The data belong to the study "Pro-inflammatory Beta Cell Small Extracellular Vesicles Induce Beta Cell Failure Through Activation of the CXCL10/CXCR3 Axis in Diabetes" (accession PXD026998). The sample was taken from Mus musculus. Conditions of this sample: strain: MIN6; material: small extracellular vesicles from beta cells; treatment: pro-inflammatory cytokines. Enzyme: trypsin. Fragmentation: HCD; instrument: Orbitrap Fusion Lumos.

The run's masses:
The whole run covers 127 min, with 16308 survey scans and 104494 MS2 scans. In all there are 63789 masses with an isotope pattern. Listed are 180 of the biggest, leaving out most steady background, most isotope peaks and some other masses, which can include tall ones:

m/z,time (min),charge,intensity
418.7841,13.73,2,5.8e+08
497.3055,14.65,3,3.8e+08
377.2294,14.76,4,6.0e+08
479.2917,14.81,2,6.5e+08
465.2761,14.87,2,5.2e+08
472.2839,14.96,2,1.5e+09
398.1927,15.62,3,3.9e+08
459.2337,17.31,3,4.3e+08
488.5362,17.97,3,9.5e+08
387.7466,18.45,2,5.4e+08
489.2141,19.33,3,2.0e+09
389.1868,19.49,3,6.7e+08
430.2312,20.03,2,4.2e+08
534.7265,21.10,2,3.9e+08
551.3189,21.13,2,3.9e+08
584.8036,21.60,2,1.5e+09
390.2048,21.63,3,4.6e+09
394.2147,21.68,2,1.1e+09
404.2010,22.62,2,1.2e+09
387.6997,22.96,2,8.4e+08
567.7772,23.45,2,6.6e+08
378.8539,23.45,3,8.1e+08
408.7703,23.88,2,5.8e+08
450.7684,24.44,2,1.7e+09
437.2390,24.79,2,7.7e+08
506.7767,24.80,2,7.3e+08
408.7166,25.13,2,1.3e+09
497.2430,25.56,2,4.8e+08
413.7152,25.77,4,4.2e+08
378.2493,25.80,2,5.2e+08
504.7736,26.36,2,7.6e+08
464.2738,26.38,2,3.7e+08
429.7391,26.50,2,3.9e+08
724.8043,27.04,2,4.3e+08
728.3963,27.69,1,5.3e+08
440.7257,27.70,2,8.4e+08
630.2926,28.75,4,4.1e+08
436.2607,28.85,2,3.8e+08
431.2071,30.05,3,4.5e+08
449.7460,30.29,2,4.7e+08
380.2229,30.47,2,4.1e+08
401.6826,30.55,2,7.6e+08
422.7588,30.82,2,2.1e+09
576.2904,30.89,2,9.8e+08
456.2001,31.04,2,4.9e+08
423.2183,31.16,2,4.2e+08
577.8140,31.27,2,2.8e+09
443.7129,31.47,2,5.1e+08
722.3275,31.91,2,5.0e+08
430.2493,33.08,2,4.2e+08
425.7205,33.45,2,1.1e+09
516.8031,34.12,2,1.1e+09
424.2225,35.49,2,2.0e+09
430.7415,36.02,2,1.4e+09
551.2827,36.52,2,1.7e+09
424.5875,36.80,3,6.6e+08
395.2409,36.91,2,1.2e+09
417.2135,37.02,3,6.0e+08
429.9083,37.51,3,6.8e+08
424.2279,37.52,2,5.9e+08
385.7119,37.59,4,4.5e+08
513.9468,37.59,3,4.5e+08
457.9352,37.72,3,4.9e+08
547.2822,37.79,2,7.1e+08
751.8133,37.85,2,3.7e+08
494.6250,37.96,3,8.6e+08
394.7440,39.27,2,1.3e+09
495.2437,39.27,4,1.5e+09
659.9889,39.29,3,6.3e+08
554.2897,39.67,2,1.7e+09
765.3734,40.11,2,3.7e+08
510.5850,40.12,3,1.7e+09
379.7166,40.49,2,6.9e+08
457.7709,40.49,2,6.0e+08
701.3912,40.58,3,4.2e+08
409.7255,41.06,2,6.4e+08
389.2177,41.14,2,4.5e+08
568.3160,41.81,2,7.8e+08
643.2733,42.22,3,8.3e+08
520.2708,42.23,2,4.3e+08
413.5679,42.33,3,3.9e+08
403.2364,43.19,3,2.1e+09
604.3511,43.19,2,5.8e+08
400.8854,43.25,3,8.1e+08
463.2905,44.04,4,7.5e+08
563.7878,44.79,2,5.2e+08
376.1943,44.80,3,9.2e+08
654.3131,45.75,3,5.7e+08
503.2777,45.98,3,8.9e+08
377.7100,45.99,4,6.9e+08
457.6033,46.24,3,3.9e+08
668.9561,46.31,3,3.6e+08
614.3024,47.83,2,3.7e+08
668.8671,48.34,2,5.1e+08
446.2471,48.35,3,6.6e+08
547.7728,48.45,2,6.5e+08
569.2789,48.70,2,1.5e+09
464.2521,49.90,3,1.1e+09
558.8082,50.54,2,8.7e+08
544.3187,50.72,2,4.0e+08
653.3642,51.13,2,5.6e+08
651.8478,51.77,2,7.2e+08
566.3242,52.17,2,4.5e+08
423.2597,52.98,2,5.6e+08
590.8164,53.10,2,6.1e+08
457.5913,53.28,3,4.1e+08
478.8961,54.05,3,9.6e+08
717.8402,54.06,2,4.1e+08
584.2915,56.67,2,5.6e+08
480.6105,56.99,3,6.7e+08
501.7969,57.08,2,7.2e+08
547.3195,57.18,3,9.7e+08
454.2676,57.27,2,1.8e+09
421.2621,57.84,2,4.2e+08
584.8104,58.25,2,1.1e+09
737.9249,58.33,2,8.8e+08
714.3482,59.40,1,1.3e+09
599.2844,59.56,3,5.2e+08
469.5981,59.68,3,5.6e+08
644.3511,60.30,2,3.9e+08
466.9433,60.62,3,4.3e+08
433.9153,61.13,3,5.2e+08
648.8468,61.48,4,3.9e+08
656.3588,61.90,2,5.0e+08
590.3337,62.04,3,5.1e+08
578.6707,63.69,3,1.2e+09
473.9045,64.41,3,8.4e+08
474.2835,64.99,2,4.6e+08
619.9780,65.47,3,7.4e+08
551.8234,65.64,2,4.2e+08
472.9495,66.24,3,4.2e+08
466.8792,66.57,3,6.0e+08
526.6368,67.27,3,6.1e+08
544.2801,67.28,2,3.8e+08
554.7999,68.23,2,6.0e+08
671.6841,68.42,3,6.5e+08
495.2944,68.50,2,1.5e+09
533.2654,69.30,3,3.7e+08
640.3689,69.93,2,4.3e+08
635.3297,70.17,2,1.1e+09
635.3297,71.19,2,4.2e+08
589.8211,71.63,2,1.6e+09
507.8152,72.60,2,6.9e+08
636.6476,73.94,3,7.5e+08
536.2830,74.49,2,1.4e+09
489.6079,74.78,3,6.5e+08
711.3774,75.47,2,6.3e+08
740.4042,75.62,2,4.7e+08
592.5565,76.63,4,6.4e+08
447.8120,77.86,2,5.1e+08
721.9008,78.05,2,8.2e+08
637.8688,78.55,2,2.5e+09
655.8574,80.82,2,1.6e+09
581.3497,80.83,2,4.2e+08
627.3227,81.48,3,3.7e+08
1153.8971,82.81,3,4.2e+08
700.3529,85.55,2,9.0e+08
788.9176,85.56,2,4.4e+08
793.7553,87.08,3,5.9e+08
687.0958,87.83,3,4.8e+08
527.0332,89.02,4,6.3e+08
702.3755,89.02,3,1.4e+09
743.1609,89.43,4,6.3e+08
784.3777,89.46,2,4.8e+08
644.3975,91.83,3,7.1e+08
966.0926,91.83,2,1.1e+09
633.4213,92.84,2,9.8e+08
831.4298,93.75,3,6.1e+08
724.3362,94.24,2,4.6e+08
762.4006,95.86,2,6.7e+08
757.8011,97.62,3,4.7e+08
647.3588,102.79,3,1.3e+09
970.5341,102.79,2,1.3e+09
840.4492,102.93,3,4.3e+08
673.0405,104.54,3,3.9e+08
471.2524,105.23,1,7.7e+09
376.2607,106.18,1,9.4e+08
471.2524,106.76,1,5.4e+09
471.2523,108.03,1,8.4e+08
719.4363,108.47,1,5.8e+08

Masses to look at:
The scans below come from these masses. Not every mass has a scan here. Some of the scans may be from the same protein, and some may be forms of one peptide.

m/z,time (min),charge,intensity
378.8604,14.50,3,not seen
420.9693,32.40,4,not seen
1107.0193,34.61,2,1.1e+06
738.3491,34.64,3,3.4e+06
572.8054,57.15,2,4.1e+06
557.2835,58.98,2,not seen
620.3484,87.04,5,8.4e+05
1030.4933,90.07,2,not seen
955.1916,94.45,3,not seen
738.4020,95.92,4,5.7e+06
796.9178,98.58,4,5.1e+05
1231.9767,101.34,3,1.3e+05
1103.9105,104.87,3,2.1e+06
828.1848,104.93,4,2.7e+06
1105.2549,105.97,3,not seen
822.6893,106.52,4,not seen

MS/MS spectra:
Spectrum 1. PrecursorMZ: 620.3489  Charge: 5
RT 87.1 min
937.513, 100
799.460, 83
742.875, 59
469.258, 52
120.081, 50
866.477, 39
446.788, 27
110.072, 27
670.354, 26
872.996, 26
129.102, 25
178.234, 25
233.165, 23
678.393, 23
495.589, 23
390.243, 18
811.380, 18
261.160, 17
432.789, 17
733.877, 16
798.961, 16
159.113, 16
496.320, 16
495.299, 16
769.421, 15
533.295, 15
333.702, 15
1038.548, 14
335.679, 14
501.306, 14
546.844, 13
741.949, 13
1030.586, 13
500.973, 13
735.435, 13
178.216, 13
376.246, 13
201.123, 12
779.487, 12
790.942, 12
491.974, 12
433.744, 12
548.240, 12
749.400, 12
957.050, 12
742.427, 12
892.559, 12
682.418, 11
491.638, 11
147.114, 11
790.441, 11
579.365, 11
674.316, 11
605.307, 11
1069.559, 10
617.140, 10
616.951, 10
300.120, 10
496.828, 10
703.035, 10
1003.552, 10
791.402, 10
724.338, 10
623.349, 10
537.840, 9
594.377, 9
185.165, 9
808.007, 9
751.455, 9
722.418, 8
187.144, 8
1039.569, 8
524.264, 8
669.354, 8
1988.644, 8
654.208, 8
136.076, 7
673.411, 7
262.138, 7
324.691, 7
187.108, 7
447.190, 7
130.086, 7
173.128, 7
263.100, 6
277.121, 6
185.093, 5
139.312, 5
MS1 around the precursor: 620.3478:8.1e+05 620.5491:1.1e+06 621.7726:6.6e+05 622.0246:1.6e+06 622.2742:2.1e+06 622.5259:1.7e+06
ID: KLLSHSLLVTLASHLPSDFTPAVHASLDK 0.98
Peak assignments: 147.114 y1, 262.138 y2, 533.295 y5, 670.354 y6, 335.679 y6++, 769.421 y7, 937.513 y9, 469.258 y9++, 1038.548 y10, 742.875 y14++, 495.589 y14+++, 669.354 y19+++, 703.035 y20+++, 579.365 b5, 333.702 b6++, 779.487 b7, 390.243 b7++, 892.559 b8, 446.788 b8++, 496.320 b9++, 546.844 b10++, 682.418 b13++, 500.973 b14+++, 957.050 b18++, 1030.586 b19++, 129.102 y1-H2O, 130.086 y1-NH3, 733.877 y14-H2O++, 324.691 b6-H2O++, 537.840 b10-H2O++, 594.377 b11-H2O++, 673.411 b13-H2O++, 741.949 b14-H2O++, 742.427 b14-NH3++, 616.951 p-NH3^5, 173.128 internal LS-CO, 185.093 internal PS, 201.123 internal LS, 300.120 internal PSD, 447.190 internal PSDF, 548.240 internal PSDFT, 110.072 Imm-H, 120.081 Imm-F, 501.306 b14+++ isotope

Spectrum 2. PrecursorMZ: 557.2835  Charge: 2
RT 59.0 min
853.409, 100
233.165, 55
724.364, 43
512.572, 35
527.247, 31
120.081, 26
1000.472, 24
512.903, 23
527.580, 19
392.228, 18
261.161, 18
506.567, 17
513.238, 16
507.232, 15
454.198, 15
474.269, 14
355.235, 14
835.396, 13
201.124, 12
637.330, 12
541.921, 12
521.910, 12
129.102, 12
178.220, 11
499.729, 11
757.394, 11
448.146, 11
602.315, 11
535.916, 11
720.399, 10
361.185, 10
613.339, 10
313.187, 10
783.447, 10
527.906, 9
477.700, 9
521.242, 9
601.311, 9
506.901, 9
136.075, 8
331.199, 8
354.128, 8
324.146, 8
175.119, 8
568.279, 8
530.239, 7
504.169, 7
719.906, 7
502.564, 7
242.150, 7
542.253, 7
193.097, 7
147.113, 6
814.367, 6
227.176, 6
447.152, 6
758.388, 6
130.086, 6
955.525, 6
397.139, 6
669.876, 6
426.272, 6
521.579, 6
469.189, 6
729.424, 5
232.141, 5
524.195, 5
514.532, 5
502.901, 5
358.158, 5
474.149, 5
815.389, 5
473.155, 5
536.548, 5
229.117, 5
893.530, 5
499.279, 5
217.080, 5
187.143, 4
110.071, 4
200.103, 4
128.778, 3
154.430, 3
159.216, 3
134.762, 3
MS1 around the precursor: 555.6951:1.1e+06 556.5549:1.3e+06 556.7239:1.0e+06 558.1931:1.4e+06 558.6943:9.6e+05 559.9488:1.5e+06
ID: LFESYIEGR 0.99
Peak assignments: 175.119 y1, 232.141 y2, 361.185 y3, 474.269 y4, 637.330 y5, 724.364 y6, 853.409 y7, 1000.472 y8, 261.161 b2, 835.396 y7-H2O, 233.165 a2, 120.081 Imm-F, 136.075 Imm-Y

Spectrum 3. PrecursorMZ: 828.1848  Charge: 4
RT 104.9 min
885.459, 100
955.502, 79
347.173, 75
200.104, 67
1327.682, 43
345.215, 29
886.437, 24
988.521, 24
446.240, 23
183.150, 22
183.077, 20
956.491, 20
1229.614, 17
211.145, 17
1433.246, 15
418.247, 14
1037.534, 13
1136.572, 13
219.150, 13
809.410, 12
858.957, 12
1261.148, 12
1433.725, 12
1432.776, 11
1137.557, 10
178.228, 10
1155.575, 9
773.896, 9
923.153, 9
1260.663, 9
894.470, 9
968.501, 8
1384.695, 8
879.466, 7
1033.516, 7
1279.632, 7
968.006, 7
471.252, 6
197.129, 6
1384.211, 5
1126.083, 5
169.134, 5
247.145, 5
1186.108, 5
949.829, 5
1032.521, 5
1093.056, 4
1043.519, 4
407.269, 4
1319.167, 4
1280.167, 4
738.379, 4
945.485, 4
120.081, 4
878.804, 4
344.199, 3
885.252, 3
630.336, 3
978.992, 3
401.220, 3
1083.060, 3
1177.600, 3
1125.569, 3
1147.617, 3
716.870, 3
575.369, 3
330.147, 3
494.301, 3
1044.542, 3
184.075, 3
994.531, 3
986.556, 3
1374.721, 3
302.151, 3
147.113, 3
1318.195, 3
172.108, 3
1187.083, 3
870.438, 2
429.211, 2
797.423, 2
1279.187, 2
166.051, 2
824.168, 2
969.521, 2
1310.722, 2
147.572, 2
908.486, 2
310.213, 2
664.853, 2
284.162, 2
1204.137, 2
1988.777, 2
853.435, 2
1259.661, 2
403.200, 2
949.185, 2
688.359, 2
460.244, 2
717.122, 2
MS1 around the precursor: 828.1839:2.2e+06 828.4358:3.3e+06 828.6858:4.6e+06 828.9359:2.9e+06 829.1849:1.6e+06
ID: AQFVPLPVSVSVEFAVAATDC(cam)IAKEVVDPTK, carrying a sodium ion in place of a proton (+21.982 Da) at an undetermined site 0.90
Peak assignments: 147.113 y1, 345.215 y3, 460.244 y4, 986.556 y9, 1259.661 y11, 630.336 y11++, 738.379 y13++, 773.896 y14++, 809.410 y15++, 858.957 y16++, 894.470 y17++, 968.006 y18++, 1043.519 y19++, 1093.056 y20++, 1136.572 y21++, 1186.108 y22++, 1229.614 y23++, 1327.682 y25++, 885.459 y25+++, 1384.211 y26++, 923.153 y26+++, 955.502 y27+++, 988.521 y28+++, 1037.534 y29+++, 200.104 b2, 347.173 b3, 446.240 b4, 969.521 y9-NH3, 1177.600 y22-NH3++, 1319.167 y25-NH3++, 183.077 b2-NH3, 330.147 b3-NH3, 429.211 b4-NH3, 172.108 a2, 418.247 a4, 169.134 internal VP-CO, 183.150 internal PL-CO, 197.129 internal VP, 211.145 internal PL, 219.150 internal FV-CO, 247.145 internal FV, 284.162 internal PVS, 310.213 internal VPL, 344.199 internal FVP, 407.269 internal VPLP, 494.301 internal PLPVS, 120.081 Imm-F, 968.501 y18++ isotope

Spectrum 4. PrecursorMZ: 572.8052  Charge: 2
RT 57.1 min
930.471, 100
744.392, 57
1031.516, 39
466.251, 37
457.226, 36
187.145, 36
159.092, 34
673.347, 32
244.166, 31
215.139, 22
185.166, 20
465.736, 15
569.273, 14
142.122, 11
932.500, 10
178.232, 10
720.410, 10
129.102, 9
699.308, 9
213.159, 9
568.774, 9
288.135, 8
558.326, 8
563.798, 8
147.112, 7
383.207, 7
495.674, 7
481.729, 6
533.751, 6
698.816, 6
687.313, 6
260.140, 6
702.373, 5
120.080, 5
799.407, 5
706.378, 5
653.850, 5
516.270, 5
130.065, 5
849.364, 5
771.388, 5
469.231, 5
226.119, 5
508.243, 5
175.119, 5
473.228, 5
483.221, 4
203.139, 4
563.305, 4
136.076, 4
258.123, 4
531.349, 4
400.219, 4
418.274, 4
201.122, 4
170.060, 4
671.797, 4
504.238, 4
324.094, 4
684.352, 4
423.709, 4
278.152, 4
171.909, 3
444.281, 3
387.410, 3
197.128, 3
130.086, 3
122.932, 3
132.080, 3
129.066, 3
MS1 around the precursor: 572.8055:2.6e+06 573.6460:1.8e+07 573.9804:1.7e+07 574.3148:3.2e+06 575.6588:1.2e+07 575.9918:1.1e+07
ID: ITWADNSLPK 0.99
Peak assignments: 147.112 y1, 244.166 y2, 444.281 y4, 558.326 y5, 673.347 y6, 744.392 y7, 930.471 y8, 465.736 y8++, 1031.516 y9, 516.270 y9++, 215.139 b2, 129.102 y1-H2O, 130.086 y1-NH3, 457.226 y8-NH3++, 197.128 b2-H2O, 383.207 b3-H2O, 569.273 b5-H2O, 187.145 a2, 563.798 p-H2O++, 201.122 internal SL, 258.123 internal WA, 260.140 internal TW-CO, 288.135 internal TW, 159.092 Imm-W

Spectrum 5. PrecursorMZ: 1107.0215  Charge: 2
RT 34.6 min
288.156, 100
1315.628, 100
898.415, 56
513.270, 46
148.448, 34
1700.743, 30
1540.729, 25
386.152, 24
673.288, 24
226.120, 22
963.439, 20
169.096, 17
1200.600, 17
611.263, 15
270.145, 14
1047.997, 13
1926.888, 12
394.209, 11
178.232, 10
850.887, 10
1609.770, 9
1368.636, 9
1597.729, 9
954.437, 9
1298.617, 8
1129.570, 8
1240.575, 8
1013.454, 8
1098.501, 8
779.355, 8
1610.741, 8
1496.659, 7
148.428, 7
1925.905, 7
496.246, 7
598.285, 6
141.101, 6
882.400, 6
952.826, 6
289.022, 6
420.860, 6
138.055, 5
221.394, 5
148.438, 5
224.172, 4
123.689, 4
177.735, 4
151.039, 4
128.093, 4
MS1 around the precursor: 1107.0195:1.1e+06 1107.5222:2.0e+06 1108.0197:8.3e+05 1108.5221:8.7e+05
ID: TSQGLETQQRADPQC(cam)PQPAT 0.90
Peak assignments: 288.156 y3, 513.270 y5, 673.288 y6, 898.415 y8, 1013.454 y9, 1240.575 y11, 1368.636 y12, 1597.729 y14, 1129.570 b10, 1200.600 b11, 1315.628 b12, 1540.729 b14, 1700.743 b15, 850.887 b15++, 1925.905 b17, 963.439 b17++, 270.145 y3-H2O, 496.246 y5-NH3, 1047.997 y19-NH3++, 598.285 b6-H2O, 1298.617 b12-NH3, 954.437 b17-H2O++, 1098.501 p-NH3++, 141.101 internal PA-CO, 169.096 internal PA, 226.120 internal PQ, 386.152 internal PQC(cam), 394.209 internal PQPA, 611.263 internal PQC(cam)PQ

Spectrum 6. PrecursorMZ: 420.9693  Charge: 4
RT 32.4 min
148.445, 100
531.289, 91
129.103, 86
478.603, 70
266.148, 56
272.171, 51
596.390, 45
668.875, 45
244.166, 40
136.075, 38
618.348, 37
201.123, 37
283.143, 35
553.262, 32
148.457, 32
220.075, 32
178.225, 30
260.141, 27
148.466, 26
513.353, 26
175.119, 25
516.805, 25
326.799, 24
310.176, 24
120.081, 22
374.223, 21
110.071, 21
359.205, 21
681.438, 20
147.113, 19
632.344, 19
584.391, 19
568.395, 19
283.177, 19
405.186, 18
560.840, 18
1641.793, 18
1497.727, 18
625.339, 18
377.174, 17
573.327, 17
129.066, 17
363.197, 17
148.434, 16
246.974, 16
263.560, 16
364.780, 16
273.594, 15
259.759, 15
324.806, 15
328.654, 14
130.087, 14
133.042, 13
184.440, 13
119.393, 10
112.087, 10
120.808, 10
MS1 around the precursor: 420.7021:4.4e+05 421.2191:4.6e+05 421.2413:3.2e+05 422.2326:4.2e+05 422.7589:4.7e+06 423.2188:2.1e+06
ID: C(cam)SPTDDRAPPAKIPR 0.99
Peak assignments: 175.119 y1, 272.171 y2, 513.353 y4, 584.391 y5, 681.438 y6, 560.840 y10++, 374.223 y10+++, 618.348 y11++, 668.875 y12++, 478.603 y13+++, 359.205 y13++++, 133.042 a1, 220.075 a2, 112.087 Imm-R-NH3

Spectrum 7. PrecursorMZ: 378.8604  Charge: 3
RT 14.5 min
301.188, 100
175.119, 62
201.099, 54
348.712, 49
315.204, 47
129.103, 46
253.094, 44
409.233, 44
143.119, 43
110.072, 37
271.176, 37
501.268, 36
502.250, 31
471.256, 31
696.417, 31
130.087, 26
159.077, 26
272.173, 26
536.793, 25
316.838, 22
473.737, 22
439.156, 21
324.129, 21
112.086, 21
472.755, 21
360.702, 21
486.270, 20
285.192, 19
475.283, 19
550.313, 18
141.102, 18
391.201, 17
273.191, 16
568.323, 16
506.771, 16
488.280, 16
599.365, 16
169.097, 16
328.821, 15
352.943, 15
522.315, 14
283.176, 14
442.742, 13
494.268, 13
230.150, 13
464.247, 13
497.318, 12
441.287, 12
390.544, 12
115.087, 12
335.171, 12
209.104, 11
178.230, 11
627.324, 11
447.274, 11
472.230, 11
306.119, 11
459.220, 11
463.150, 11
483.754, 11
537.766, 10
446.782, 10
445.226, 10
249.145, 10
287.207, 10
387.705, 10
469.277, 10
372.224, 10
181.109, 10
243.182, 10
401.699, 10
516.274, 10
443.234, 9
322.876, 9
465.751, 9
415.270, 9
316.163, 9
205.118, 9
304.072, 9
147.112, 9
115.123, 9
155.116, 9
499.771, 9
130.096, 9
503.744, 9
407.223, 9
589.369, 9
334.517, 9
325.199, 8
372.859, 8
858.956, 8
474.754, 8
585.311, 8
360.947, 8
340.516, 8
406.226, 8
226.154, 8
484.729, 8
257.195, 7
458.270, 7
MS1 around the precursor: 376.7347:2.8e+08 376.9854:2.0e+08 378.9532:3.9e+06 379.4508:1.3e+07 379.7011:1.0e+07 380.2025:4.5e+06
ID: DAHDPARPGAK 0.99
Peak assignments: 147.112 y1, 372.224 y4, 599.365 y6, 696.417 y7, 348.712 y7++, 406.226 y8++, 474.754 y9++, 316.838 y9+++, 340.516 y10+++, 324.129 b3, 439.156 b4, 459.220 b9++, 129.103 y1-H2O, 130.087 y1-NH3, 465.751 y9-H2O++, 501.268 y10-H2O++, 306.119 b3-H2O, 159.077 a2, 372.859 p-H2O+++, 110.072 Imm-H, 112.086 Imm-R-NH3

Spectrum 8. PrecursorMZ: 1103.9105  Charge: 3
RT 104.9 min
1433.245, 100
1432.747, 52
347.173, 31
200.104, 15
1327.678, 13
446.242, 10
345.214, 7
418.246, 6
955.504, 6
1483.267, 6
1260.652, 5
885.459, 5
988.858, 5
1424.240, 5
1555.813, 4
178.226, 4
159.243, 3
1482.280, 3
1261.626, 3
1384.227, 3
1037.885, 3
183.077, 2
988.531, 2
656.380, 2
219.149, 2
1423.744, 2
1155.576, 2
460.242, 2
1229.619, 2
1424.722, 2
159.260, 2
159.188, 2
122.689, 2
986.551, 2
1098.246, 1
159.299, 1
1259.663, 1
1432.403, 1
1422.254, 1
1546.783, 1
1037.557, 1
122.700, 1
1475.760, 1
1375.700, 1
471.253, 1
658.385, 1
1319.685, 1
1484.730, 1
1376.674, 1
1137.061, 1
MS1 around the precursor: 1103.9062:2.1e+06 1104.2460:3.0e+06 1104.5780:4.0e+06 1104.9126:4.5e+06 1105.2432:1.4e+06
ID: AQFVPLPVSVSVEFAVAATDC(cam)IAKEVVDPTK, carrying a sodium ion in place of a proton (+21.982 Da) at an undetermined site 0.40
Peak assignments: 345.214 y3, 460.242 y4, 658.385 y6, 986.551 y9, 1259.663 y11, 1475.760 y13, 1546.783 y14, 1229.619 y23++, 1327.678 y25++, 1384.227 y26++, 1432.747 y27++, 1482.280 y28++, 1555.813 y29++, 200.104 b2, 347.173 b3, 446.242 b4, 656.380 b6, 1483.267 b28++, 885.459 y17-H2O++, 1423.744 y27-H2O++, 1424.240 y27-NH3++, 183.077 b2-NH3, 418.246 a4, 1098.246 p-NH3+++, 1433.245 y27++ isotope

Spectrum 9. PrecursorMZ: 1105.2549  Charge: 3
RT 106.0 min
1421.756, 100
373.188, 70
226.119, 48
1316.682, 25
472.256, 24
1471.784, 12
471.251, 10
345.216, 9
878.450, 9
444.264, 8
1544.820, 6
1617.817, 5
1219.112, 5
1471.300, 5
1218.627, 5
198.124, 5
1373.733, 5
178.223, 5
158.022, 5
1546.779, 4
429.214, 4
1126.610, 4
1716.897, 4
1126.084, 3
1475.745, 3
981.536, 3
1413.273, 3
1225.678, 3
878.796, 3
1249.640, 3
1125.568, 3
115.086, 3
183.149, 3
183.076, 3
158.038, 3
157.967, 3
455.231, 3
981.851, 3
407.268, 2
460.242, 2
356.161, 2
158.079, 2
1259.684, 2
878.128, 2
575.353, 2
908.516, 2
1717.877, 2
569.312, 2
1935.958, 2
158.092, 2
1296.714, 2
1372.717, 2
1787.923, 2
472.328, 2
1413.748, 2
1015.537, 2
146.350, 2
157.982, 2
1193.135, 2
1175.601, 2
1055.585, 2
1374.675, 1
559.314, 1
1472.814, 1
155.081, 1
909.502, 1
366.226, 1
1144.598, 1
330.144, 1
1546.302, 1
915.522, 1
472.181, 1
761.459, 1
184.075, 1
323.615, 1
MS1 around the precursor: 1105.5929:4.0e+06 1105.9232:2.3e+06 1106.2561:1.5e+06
Against scan 3, this peptide measures about 4.03 Da heavier. The peaks in common include that scan's y3, y4 and y11.
ID: (+26)-AQFVPLPVSVSVEFAVAATDC(cam)IAKEVVDPTK 0.85
Peak assignments: 345.216 y3, 460.242 y4, 559.314 y5, 915.522 y8, 1259.684 y11, 1475.745 y13, 1546.779 y14, 1617.817 y15, 1716.897 y16, 1787.923 y17, 1125.568 y21++, 1218.627 y23++, 1316.682 y25++, 1421.756 y27++, 1471.300 y28++, 1544.820 y29++, 226.119 b2, 373.188 b3, 472.256 b4, 569.312 b5, 356.161 b3-NH3, 455.231 b4-NH3, 198.124 a2, 444.264 a4, 407.268 internal VPLP

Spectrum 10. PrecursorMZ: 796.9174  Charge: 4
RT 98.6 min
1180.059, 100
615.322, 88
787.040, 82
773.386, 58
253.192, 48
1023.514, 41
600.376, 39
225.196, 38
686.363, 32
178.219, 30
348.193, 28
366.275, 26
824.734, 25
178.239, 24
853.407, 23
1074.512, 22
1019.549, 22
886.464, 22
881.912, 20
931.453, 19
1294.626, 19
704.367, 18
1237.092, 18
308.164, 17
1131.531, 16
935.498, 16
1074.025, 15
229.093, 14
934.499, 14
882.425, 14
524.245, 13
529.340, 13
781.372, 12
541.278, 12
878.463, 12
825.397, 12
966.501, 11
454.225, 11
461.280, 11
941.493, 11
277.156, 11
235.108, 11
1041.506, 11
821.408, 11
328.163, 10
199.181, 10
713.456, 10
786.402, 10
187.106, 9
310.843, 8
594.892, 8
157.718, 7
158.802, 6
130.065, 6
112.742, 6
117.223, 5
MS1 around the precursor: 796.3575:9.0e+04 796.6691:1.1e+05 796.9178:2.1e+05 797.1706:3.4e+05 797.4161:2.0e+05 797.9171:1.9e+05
ID: (+26)-LLIYAILPDGEVVGDSARYEIEHC(cam)LANK 0.40
Peak assignments: 853.407 y14++, 881.912 y15++, 931.453 y16++, 1074.025 y19++, 1131.531 y20++, 1180.059 y21++, 787.040 y21+++, 824.734 y22+++, 253.192 b2, 366.275 b3, 529.340 b4, 600.376 b5, 713.456 b6, 966.501 y8-H2O, 225.196 a2, 235.108 internal YA, 277.156 internal IY, 348.193 internal IYA, 461.280 internal LIYA

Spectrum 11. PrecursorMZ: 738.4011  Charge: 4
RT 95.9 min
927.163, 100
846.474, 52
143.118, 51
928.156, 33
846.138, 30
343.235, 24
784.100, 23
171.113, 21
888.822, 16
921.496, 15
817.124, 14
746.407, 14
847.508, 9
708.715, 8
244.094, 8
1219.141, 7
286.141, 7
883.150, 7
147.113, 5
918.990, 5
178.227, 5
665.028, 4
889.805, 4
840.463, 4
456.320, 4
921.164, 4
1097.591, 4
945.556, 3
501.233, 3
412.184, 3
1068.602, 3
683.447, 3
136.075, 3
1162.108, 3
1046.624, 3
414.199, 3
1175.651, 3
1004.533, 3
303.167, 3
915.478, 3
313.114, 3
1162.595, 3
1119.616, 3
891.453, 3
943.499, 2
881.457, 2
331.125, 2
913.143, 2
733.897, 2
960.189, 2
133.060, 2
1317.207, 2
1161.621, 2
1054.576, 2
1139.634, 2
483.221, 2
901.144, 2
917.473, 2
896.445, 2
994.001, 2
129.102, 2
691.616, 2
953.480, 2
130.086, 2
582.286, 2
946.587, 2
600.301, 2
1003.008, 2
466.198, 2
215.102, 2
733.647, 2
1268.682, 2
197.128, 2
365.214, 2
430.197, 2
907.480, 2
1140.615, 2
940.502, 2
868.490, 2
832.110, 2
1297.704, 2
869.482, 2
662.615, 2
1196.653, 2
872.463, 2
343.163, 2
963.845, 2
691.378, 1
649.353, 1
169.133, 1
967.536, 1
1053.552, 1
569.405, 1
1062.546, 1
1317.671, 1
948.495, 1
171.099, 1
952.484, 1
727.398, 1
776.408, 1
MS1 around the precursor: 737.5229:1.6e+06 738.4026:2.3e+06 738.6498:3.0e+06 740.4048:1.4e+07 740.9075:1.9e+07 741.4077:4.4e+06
ID: no reliable match

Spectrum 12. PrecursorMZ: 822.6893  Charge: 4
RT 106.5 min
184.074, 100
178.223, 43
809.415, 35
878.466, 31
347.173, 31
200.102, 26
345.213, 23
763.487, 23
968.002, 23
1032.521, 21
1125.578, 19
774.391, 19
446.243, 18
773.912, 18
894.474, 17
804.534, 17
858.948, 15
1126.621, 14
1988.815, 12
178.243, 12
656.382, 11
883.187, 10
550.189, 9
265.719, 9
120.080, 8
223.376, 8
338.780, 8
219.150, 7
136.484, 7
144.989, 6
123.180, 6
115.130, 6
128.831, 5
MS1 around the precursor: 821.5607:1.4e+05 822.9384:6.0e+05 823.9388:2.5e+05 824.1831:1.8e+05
Compared with scan 3, the neutral mass is about 21.98 Da lighter. Recurring here: that scan's b2, b3, b4, y3, y15++, y16++, y17++ and y18++. Moved by the same mass, divided by the ion's charge: that scan's y19++ to 1032.521, y21++ to 1125.578.
ID: AQFVPLPVSVSVEFAVAATDC(cam)IAKEVVDPTK 0.90
Peak assignments: 345.213 y3, 809.415 y15++, 858.948 y16++, 894.474 y17++, 968.002 y18++, 1032.521 y19++, 1125.578 y21++, 200.102 b2, 347.173 b3, 446.243 b4, 656.382 b6, 120.080 Imm-F

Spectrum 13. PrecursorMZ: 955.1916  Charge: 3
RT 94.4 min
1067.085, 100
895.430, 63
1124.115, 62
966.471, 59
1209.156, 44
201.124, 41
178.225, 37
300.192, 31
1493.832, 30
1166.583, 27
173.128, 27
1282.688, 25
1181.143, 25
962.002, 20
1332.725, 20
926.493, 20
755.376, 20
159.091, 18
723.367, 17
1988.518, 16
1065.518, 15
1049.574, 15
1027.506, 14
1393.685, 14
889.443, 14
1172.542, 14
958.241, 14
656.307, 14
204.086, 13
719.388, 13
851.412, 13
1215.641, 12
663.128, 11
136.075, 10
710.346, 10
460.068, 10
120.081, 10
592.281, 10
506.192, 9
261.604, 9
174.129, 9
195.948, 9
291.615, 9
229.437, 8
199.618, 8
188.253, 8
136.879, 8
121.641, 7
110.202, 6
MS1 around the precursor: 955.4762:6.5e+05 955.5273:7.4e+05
ID: SIVFGINPIATEQPISHNLLLC(cam)LASR 0.90
Peak assignments: 719.388 y6, 1493.832 y13, 926.493 y16++, 1067.085 y19++, 1209.156 y22++, 1282.688 y23++, 201.124 b2, 300.192 b3, 173.128 a2, 120.081 Imm-F

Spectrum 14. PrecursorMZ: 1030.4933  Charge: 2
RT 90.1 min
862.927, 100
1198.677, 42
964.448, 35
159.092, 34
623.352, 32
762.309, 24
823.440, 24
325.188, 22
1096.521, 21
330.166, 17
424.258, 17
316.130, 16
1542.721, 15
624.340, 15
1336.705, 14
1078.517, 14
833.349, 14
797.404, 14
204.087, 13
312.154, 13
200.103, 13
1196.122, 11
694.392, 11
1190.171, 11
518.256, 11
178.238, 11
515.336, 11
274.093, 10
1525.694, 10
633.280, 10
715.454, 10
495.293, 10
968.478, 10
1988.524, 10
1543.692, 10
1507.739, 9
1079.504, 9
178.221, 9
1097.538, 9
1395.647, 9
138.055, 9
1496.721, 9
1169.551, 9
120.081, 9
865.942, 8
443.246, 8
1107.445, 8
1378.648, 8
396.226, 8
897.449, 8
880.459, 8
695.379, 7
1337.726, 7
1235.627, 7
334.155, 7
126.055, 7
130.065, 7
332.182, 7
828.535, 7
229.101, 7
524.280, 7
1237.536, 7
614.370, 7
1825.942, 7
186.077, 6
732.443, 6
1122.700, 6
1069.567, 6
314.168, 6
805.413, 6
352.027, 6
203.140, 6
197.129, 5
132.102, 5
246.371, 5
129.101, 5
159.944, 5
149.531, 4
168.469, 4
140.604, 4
ID: AQPVQVAEGSEPDSFWEAL 0.90
Peak assignments: 132.102 y1, 203.140 y2, 332.182 y3, 518.256 y4, 964.448 y8, 1237.536 y11, 200.103 b2, 396.226 b4, 524.280 b5, 623.352 b6, 694.392 b7, 823.440 b8, 880.459 b9, 1096.521 b11, 1395.647 b14, 1542.721 b15, 314.168 y3-H2O, 805.413 b8-H2O, 1078.517 b11-H2O, 1079.504 b11-NH3, 1525.694 b15-NH3, 325.188 internal QPV, 424.258 internal PVQV, 495.293 internal PVQVA, 624.340 internal PVQVAE, 762.309 internal PDSFWE, 120.081 Imm-F, 159.092 Imm-W

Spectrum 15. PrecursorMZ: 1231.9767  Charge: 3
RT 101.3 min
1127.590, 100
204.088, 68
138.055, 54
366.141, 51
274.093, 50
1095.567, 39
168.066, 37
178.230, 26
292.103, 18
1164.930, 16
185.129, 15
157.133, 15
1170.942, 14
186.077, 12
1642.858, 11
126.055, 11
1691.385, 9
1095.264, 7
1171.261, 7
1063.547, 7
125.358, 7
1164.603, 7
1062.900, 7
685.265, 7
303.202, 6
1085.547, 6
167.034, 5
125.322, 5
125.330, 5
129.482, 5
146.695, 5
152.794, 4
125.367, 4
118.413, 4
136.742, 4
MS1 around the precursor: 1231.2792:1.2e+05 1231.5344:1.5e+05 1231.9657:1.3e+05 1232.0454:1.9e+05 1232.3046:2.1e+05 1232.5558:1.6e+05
ID: none found

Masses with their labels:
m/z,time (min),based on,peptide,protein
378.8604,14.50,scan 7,DAHDPARPGAK,-
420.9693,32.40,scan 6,C(cam)SPTDDRAPPAKIPR,Slfn9
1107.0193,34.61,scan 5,TSQGLETQQRADPQC(cam)PQPAT,-
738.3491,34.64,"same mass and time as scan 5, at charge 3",TSQGLETQQRADPQC(cam)PQPAT,-
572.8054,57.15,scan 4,ITWADNSLPK,Neo1
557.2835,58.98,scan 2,LFESYIEGR,-
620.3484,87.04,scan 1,KLLSHSLLVTLASHLPSDFTPAVHASLDK,-
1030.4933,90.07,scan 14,AQPVQVAEGSEPDSFWEAL,-
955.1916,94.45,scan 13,SIVFGINPIATEQPISHNLLLC(cam)LASR,Slfn9 (or a close relative)
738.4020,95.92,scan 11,not assigned,-
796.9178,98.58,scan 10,(+26)-LLIYAILPDGEVVGDSARYEIEHC(cam)LANK (only a guess),-
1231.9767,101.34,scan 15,not assigned,-
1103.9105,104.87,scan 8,"AQFVPLPVSVSVEFAVAATDC(cam)IAKEVVDPTK, carrying a sodium ion in place of a proton (+21.982 Da) at an undetermined site (only a guess)",-
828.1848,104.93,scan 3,"AQFVPLPVSVSVEFAVAATDC(cam)IAKEVVDPTK plus a sodium ion in place of a proton (+21.982 Da), site not determined",-
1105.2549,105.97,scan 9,(+26)-AQFVPLPVSVSVEFAVAATDC(cam)IAKEVVDPTK,-
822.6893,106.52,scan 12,AQFVPLPVSVSVEFAVAATDC(cam)IAKEVVDPTK,-

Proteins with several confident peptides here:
- Scans 6 and 13: 2 peptides of Schlafen family member 9 (Slfn9, B1ARD6). These scans cover residues 160-174 and 863-888 of its 910 residues. 1 of the peptides could also come from a close relative.